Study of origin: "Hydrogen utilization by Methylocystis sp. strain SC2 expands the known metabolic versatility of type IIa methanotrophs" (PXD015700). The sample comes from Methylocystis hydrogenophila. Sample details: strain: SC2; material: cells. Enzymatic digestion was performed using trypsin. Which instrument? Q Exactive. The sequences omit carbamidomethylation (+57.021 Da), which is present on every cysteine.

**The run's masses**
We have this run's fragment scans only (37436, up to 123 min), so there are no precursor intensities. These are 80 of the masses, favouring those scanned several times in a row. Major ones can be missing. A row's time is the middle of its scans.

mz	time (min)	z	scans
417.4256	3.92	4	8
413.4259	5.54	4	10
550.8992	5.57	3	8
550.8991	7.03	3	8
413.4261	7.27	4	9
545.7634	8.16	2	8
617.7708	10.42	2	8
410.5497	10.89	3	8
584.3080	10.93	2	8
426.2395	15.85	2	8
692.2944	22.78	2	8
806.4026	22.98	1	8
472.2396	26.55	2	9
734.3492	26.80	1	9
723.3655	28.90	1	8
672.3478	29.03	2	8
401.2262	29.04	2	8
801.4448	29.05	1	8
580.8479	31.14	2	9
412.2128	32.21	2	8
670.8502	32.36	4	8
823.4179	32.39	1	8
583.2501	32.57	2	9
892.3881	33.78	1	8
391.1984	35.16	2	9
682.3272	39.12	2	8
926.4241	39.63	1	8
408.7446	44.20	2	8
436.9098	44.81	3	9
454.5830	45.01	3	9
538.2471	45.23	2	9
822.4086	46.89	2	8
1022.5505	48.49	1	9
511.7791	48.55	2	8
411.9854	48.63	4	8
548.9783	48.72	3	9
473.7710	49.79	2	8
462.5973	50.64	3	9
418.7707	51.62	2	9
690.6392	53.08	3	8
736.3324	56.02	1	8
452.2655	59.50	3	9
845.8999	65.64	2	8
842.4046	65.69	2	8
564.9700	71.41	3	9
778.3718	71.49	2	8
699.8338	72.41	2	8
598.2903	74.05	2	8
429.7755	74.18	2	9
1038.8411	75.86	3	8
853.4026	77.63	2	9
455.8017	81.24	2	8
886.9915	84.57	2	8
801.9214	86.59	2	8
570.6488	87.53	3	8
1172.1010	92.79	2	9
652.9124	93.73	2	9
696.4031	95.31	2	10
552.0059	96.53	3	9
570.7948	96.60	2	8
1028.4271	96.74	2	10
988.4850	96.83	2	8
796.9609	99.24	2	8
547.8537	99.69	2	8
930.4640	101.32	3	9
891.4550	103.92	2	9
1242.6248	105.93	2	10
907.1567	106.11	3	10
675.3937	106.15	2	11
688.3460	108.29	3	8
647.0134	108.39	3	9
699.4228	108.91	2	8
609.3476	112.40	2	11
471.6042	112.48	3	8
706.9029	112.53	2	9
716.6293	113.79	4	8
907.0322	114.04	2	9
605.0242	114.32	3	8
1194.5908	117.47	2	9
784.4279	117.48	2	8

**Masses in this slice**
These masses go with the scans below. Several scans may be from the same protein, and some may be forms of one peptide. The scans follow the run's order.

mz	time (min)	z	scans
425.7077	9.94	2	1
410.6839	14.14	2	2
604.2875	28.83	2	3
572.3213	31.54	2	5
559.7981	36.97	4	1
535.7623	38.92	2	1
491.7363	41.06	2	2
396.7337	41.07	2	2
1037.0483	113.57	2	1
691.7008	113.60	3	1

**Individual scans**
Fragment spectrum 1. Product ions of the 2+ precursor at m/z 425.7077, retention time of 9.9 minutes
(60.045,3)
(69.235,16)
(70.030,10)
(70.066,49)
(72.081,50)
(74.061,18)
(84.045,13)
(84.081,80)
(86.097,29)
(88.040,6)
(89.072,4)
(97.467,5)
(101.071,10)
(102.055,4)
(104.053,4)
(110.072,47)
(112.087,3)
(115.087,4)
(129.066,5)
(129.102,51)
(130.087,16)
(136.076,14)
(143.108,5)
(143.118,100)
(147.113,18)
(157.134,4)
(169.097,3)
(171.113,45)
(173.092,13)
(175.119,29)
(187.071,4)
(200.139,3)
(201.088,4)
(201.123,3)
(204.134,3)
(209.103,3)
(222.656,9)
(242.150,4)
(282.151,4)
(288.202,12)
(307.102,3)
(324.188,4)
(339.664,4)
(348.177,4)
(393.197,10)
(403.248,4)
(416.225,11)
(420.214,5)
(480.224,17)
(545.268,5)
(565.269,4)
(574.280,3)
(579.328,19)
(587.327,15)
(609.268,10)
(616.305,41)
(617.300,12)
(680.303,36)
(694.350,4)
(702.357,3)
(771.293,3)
Peak labels: 60.045 = imm(S), 72.081 = imm(V), 84.045 = imm(E-H2O), 102.055 = imm(E), 104.053 = imm(M), 112.087 = imm(R-NH3), 143.118 = a2, 171.113 = b2, 175.119 = y1, 242.150 = b3, 416.225 = y4-CH4SO, 480.224 = y4, 545.268 = y5-CH4SO, 609.268 = y5, 616.305 = y6-CH4SO, 680.303 = y6
Assignment: AVAESAM[+15.9949]R (favoured, 75%)
Source protein: Protein HflK (hflK, A0ABX6EL33, Methylocystis rosea), if the peptide is right

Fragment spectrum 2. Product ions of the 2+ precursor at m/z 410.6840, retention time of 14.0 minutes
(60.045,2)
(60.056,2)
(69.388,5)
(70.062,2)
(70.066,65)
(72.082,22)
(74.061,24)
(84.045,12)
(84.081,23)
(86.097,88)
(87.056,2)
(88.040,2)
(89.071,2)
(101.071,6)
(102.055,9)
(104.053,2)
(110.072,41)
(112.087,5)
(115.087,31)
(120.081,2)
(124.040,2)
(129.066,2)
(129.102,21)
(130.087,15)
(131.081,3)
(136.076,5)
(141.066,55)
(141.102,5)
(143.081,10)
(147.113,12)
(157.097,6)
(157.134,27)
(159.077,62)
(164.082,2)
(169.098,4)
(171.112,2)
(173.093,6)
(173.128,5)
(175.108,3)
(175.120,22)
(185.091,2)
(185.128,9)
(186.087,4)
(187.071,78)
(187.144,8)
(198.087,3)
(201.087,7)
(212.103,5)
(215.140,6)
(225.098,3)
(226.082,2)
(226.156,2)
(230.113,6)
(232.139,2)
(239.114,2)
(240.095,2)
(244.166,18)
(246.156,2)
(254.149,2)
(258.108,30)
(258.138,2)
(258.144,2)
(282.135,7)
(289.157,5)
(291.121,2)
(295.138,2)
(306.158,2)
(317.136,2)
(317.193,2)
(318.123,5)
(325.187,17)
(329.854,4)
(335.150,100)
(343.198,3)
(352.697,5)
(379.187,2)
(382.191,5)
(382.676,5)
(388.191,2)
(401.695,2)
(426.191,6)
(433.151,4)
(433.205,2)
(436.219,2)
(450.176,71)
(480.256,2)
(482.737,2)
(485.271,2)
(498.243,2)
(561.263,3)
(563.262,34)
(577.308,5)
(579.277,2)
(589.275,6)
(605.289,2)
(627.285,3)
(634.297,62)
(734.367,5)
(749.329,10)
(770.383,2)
Peak labels: 86.097 = imm(L/I), 88.040 = imm(D), 112.087 = imm(R-NH3), 157.134 = internal AI-CO, 159.077 = a2, 175.120 = y1, 185.128 = internal AI, 187.071 = b2, 230.113 = a3, 240.095 = b3-H2O, 258.108 = b3, 282.135 = y4++, 318.123 = y2-NH3, 335.150 = y2, 433.151 = y3-NH3, 450.176 = y3, 563.262 = y4, 634.297 = y5, 749.329 = y6
Assignment: ADAIDCR (secure, 99%)
Source protein: DUF3617 family protein (EHO51_14980, A0A3G8M9W3, Methylocystis rosea)

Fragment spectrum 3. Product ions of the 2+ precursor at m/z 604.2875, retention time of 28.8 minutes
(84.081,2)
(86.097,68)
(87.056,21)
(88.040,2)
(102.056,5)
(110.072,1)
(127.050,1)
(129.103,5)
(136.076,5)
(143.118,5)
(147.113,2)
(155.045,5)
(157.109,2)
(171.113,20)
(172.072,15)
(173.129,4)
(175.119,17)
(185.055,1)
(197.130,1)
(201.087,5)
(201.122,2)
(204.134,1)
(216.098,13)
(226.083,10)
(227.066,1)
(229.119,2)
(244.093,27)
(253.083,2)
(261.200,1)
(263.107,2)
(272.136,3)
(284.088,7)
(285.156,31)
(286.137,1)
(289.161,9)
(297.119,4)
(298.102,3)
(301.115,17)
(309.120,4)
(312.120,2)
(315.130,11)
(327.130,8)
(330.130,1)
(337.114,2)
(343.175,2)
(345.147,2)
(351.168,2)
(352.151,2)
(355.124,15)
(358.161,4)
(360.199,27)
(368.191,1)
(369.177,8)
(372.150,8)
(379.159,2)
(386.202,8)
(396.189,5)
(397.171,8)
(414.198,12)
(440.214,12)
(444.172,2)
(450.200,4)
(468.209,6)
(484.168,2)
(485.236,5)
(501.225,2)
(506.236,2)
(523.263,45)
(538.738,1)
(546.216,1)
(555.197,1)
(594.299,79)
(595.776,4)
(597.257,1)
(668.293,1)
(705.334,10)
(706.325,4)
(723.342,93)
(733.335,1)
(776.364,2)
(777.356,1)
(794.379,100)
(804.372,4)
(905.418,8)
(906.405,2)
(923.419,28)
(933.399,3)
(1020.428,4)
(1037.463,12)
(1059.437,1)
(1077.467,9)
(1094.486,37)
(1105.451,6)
Peak labels: 86.097 = imm(L/I), 87.056 = imm(N), 102.056 = imm(E), 136.076 = imm(Y), 143.118 = a2, 157.109 = y1-H2O, 171.113 = b2, 172.072 = internal GN, 175.119 = y1, 201.087 = internal EA, 216.098 = internal NE-CO, 226.083 = internal NE-H2O, 244.093 = internal NE, 272.136 = y2-NH3, 285.156 = b3, 289.161 = y2, 297.119 = internal NEA-H2O, 301.115 = internal GNE, 312.120 = internal EAE-H2O, 315.130 = internal NEA, 330.130 = internal EAE, 343.175 = y3-NH3, 360.199 = y3, 372.150 = internal GNEA, 386.202 = a4, 396.189 = b4-H2O, 397.171 = b4-NH3, 414.198 = b4, 444.172 = internal NEAE, 468.209 = b5-NH3, 485.236 = b5, 506.236 = y4-NH3, 523.263 = y4, 538.738 = y10-H2O++, 594.299 = y5, 595.776 = prec-NH3++, 597.257 = b6-NH3, 668.293 = b7-NH3, 705.334 = y6-H2O, 723.342 = y6, 776.364 = y7-H2O, 777.356 = y7-NH3, 794.379 = y7, 905.418 = y8-H2O, 923.419 = y8, 1037.463 = y9, 1077.467 = y10-NH3, 1094.486 = y10
Assignment: LGNEAEAYANR (secure, 99%)
Source protein: Protein HflK (hflK, A0ABX6EL33, Methylocystis rosea)

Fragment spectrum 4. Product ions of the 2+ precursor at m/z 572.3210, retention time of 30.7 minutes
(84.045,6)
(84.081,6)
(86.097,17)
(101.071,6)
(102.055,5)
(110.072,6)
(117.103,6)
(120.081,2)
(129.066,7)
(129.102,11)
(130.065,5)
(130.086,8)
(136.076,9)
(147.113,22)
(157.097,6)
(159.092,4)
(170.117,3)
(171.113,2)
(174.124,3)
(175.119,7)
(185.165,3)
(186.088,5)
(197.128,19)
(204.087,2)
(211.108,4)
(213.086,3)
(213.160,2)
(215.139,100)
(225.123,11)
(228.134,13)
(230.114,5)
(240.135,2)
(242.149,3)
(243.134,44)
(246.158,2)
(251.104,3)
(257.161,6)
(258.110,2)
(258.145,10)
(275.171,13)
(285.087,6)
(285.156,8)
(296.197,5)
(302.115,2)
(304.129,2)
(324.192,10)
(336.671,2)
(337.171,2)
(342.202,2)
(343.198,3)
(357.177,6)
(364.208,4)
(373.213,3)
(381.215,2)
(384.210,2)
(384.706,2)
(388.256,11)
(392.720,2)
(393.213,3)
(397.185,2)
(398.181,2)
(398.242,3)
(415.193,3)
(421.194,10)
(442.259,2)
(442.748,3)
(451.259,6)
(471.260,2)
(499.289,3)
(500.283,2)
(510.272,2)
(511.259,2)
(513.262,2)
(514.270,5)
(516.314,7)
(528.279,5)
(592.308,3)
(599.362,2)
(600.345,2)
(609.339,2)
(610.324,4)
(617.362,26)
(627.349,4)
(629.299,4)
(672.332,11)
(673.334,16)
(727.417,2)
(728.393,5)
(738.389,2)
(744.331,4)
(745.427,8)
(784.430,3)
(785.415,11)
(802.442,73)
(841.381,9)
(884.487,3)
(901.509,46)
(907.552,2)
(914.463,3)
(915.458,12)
Peak labels: 84.045 = imm(E-H2O), 84.081 = imm(K-NH3), 86.097 = imm(L/I), 101.071 = imm(Q), 102.055 = a1, 129.102 = y1-H2O, 130.086 = y1-NH3, 147.113 = y1, 157.097 = internal VG, 185.165 = internal IV-CO, 186.088 = internal GQ, 213.160 = internal IV, 215.139 = a2, 225.123 = b2-H2O, 230.114 = internal QT, 242.149 = internal QI, 243.134 = b2, 257.161 = y2-H2O, 258.145 = y2-NH3, 275.171 = y2, 285.156 = internal VGQ, 324.192 = b3-H2O, 342.202 = b3, 343.198 = internal TQI, 364.208 = y6-H2O++, 373.213 = y6++, 381.215 = b4-H2O, 388.256 = y3, 392.720 = y7-H2O++, 393.213 = y7-NH3++, 398.242 = internal IVGQ, 415.193 = internal GQTQ, 442.748 = y8-NH3++, 451.259 = y8++, 471.260 = internal QTQI, 499.289 = y4-NH3, 516.314 = y4, 610.324 = b6-H2O, 617.362 = y5, 728.393 = y6-NH3, 745.427 = y6, 784.430 = y7-H2O, 785.415 = y7-NH3, 802.442 = y7, 884.487 = y8-NH3, 901.509 = y8
Assignment: EIVGQTQIQK (secure, 99%)
Source protein: Protein HflK (hflK, A0ABX6EL33, Methylocystis rosea)
Another precursor seems to contribute: WDPDDGANPR [z=2] - 175.119 = y1, 302.115 = b2, 514.270 = y5, 629.299 = y6, 744.331 = y7, 841.381 = y8

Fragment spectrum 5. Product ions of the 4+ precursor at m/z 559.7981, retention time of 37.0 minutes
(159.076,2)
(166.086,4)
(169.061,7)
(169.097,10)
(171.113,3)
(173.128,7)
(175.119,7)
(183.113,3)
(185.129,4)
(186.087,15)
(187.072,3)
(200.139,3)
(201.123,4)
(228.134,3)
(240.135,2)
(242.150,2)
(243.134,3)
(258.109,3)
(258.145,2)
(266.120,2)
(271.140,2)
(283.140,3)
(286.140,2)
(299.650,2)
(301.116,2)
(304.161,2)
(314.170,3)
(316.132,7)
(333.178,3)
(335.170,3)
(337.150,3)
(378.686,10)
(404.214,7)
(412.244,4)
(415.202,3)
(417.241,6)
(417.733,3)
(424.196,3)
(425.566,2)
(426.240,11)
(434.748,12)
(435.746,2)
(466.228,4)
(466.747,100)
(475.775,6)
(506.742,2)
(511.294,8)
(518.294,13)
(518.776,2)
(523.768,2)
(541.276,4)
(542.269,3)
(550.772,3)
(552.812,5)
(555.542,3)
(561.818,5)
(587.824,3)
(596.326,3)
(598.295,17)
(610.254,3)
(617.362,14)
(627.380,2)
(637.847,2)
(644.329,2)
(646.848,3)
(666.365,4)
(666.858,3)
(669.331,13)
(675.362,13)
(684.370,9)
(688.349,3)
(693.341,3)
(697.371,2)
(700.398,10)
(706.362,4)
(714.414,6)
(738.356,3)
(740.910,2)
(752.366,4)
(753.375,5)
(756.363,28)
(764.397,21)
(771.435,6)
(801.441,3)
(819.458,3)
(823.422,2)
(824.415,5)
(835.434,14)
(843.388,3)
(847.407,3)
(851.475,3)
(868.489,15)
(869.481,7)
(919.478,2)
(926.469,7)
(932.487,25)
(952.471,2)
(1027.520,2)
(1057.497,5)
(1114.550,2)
Peak labels: -
Assignment: not identified

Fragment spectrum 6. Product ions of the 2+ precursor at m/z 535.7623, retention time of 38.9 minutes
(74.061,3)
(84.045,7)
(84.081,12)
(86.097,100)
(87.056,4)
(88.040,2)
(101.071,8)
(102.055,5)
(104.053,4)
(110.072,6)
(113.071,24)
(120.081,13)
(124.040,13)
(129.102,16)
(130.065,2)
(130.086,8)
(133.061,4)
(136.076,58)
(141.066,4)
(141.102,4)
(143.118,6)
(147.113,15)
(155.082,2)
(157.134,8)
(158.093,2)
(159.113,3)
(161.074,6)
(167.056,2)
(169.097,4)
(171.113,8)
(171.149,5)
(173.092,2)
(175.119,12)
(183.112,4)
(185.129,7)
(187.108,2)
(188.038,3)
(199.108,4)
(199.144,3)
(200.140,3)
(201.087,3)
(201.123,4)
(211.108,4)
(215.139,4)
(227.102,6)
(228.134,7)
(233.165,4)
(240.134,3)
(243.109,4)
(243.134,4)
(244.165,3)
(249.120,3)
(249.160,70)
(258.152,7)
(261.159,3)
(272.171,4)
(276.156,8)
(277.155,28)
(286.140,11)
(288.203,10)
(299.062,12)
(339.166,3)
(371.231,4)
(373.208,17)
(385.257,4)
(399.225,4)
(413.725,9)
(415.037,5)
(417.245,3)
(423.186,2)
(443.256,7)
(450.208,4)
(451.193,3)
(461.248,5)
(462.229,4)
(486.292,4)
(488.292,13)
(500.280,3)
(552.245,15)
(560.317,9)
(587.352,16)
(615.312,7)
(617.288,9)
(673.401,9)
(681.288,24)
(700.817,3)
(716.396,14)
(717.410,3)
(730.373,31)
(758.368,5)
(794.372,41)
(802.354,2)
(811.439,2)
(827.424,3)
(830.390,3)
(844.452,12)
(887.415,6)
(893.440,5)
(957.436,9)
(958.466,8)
Peak labels: 74.061 = imm(T), 84.045 = imm(E-H2O), 86.097 = imm(L/I), 102.055 = imm(E), 104.053 = imm(M), 136.076 = imm(Y), 158.093 = y1-NH3, 175.119 = y1, 249.160 = a2, 277.155 = b2, 451.193 = y3, 552.245 = y4, 617.288 = y5-CH4SO, 681.288 = y5, 730.373 = y6-CH4SO, 794.372 = y6, 893.440 = y7-CH4SO, 957.436 = y7
Assignment: LYLETM[+15.9949]ER (uncertain, 60%); alternatively LYIETM[+15.9949]ER (outside chance, 35%)
Source protein: Protein HflK (hflK, A0ABX6EL33, Methylocystis rosea)

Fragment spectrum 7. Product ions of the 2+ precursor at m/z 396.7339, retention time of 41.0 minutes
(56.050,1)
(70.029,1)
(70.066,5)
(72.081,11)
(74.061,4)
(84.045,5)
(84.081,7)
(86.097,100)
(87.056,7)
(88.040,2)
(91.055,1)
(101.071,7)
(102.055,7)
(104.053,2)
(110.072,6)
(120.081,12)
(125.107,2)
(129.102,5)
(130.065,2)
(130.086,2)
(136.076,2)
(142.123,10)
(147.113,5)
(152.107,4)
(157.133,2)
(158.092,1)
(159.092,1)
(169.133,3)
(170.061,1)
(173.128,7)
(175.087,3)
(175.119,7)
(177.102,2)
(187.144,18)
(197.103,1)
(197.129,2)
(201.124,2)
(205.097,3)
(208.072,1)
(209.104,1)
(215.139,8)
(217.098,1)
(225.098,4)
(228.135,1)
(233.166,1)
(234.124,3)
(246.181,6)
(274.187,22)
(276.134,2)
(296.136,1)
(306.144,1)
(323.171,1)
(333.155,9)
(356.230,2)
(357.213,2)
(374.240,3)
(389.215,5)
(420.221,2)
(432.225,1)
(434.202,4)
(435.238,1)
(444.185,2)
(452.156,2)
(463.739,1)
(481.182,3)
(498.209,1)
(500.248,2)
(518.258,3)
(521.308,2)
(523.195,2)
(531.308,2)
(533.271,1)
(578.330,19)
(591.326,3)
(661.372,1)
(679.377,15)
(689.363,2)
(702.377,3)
Peak labels: -
Assignment: unidentified

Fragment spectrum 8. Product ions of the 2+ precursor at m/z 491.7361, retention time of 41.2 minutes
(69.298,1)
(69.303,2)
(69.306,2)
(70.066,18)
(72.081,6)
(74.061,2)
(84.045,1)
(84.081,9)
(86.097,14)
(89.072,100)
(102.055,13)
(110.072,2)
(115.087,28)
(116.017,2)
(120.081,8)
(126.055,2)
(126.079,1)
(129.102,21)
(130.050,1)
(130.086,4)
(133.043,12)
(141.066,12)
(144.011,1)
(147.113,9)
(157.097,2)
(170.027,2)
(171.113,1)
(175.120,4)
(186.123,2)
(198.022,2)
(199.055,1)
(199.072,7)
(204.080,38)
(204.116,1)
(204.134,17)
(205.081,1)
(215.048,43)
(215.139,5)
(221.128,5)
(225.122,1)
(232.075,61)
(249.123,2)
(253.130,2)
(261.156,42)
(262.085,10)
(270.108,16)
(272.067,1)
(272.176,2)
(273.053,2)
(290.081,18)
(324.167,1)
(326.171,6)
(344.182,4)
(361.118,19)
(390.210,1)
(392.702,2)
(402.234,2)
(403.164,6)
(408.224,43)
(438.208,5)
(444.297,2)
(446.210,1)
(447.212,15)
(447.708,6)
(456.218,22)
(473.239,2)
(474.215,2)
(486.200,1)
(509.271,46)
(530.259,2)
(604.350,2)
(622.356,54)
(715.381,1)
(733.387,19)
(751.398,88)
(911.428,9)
Peak labels: 74.061 = imm(T), 84.045 = imm(E-H2O), 84.081 = imm(K-NH3), 86.097 = imm(L/I), 102.055 = imm(E), 120.081 = imm(F), 129.102 = y1-H2O, 130.086 = y1-NH3, 133.043 = imm(C(cam)), 147.113 = y1, 186.123 = y2-H2O, 204.080 = a2, 204.134 = y2, 205.081 = a2 iso1, 215.139 = internal LT, 221.128 = internal TF-CO, 232.075 = b2, 249.123 = internal TF, 261.156 = y3, 262.085 = internal CE-CO, 272.067 = internal CE-H2O, 290.081 = internal CE, 326.171 = internal ELT-H2O, 344.182 = internal ELT, 361.118 = b3, 390.210 = y4-H2O, 403.164 = internal CEL, 408.224 = y4, 447.212 = y8-H2O++, 447.708 = y8-NH3++, 456.218 = y8++, 509.271 = y5, 604.350 = y6-H2O, 622.356 = y6, 733.387 = y7-H2O, 751.398 = y7, 911.428 = y8
Assignment: ACELTFGGK (secure, 99%)
Source protein: DUF3617 family protein (EHO51_14980, A0A3G8M9W3, Methylocystis rosea)

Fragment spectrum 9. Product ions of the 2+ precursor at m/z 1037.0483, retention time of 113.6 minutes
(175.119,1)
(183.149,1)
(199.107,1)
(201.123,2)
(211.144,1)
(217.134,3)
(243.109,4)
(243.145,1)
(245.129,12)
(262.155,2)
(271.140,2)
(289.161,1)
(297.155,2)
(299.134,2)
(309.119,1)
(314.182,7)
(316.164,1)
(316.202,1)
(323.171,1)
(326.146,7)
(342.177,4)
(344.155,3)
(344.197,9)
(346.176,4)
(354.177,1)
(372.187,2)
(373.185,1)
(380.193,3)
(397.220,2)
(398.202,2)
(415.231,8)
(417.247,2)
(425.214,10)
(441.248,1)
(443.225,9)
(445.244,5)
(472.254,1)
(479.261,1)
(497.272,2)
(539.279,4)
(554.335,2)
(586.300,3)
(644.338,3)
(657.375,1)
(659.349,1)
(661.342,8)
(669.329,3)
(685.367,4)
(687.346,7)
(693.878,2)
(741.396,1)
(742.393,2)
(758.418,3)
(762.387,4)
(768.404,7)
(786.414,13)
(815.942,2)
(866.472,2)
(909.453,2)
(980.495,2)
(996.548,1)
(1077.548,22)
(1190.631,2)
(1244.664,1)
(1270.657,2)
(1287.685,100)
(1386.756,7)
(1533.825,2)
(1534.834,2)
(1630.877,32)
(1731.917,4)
Peak labels: 175.119 = y1, 183.149 = internal PL-CO, 199.107 = internal TP, 201.123 = internal VT, 211.144 = internal PL, 217.134 = internal PF-CO, 243.109 = b4, 245.129 = internal PF, 271.140 = internal GGGV, 289.161 = y3, 314.182 = a5, 316.164 = internal PAF, 342.177 = b5, 344.197 = internal PFV, 346.176 = internal TPF, 373.185 = internal PFQ, 415.231 = a6, 425.214 = b6-H2O, 441.248 = internal PFVP, 443.225 = b6, 445.244 = internal VTPF, 539.279 = y10++, 554.335 = internal PFVPL, 644.338 = y12++, 659.349 = a8, 661.342 = y6, 669.329 = b8-H2O, 685.367 = y13-NH3++, 687.346 = b8, 693.878 = y13++, 758.418 = y14-H2O++, 762.387 = y7, 768.404 = b9-H2O, 786.414 = b9, 815.942 = y15++, 866.472 = y16++, 909.453 = y8, 980.495 = y9, 996.548 = b11, 1077.548 = y10, 1190.631 = y11, 1270.657 = y12-NH3, 1287.685 = y12, 1386.756 = y13, 1533.825 = y14, 1534.834 = y14 iso1, 1630.877 = y15, 1731.917 = y16
Assignment: AGGGVTPFVPLPAFTPFQGGR (secure, 99%)
Source protein: Protein HflK (hflK, A0ABX6EL33, Methylocystis rosea)

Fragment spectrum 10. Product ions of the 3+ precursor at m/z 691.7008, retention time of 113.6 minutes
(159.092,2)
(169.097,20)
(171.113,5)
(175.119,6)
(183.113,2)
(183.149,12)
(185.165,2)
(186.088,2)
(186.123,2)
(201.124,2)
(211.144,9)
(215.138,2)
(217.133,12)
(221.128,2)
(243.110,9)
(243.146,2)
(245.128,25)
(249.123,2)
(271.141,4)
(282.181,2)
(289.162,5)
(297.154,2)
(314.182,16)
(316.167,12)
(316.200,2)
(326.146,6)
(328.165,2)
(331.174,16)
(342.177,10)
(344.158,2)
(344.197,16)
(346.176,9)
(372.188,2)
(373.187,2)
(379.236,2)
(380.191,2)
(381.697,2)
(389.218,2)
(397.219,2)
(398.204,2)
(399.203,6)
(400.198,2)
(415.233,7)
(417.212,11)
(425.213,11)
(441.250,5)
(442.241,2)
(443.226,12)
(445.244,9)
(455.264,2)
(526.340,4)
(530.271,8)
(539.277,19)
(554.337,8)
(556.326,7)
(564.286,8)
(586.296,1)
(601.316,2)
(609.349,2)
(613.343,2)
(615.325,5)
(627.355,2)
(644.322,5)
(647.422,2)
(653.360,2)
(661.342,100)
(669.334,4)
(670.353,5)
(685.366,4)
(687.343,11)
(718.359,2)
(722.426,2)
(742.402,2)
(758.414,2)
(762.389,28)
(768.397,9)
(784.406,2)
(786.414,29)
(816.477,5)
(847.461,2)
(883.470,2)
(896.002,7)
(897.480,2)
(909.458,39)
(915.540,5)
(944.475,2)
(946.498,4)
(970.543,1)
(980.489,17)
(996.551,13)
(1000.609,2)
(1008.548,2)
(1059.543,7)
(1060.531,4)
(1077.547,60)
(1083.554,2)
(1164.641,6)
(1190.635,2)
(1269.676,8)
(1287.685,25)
Same neutral mass as scan 9, at another charge and at about the same time. The peaks in common include that scan's y6, y7, y8, y9, y10, y10++, y11 and y12.
Peak labels: 169.097 = internal PA, 175.119 = y1, 183.113 = internal VT-H2O, 183.149 = internal PL-CO, 186.088 = b3, 201.124 = internal VT, 211.144 = internal PL, 217.133 = internal PF-CO, 221.128 = internal FT-CO, 243.110 = b4, 245.128 = internal PF, 249.123 = internal FT, 271.141 = internal GGGV, 282.181 = internal LPA, 289.162 = y3, 314.182 = a5, 316.167 = internal PAF, 328.165 = internal TPF-H2O, 331.174 = y6++, 342.177 = b5, 344.197 = internal PFV, 346.176 = internal TPF, 373.187 = y7-NH3++, 379.236 = internal PLPA, 381.697 = y7++, 400.198 = y4-NH3, 415.233 = a6, 417.212 = internal PAFT, 425.213 = b6-H2O, 441.250 = internal PFVP, 443.226 = b6, 445.244 = internal VTPF, 530.271 = y10-H2O++, 539.277 = y10++, 554.337 = internal PFVPL, 564.286 = y5, 661.342 = y6, 669.334 = b8-H2O, 685.366 = y13-NH3++, 687.343 = b8, 758.414 = y14-H2O++, 762.389 = y7, 768.397 = b9-H2O, 786.414 = b9, 883.470 = b10, 909.458 = y8, 980.489 = y9, 996.551 = b11, 1059.543 = y10-H2O, 1077.547 = y10, 1164.641 = b13, 1190.635 = y11, 1269.676 = y12-H2O, 1287.685 = y12
Assignment: AGGGVTPFVPLPAFTPFQGGR (secure, 99%)
Source protein: Protein HflK (hflK, A0ABX6EL33, Methylocystis rosea)

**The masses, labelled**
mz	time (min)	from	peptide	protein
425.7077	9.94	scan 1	AVAESAM[+15.9949]R (uncertain)	hflK, if the peptide is right
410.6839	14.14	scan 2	ADAIDCR	DUF3617 family protein (A0A3G8M9W3)
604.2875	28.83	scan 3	LGNEAEAYANR	hflK
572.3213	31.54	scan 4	EIVGQTQIQK	hflK
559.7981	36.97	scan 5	unknown	-
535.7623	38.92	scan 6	LYLETM[+15.9949]ER (I or L uncertain)	hflK
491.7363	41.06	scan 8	ACELTFGGK	DUF3617 family protein (A0A3G8M9W3)
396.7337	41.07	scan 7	unknown	-
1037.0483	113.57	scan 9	AGGGVTPFVPLPAFTPFQGGR	hflK
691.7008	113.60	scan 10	AGGGVTPFVPLPAFTPFQGGR	hflK

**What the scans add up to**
- Scans 2 and 8: 2 peptides of DUF3617 family protein (EHO51_14980, A0A3G8M9W3, Methylocystis rosea). These scans cover residues 74-80 and 90-98 of its 158 residues.
- Scans 3, 4, 6, 9 and 10: 4 peptides of Protein HflK (hflK, A0ABX6EL33, Methylocystis rosea). These scans cover residues 207-216, 277-287, 339-346 and 362-382 of its 383 residues. Scan 1 may belong here too.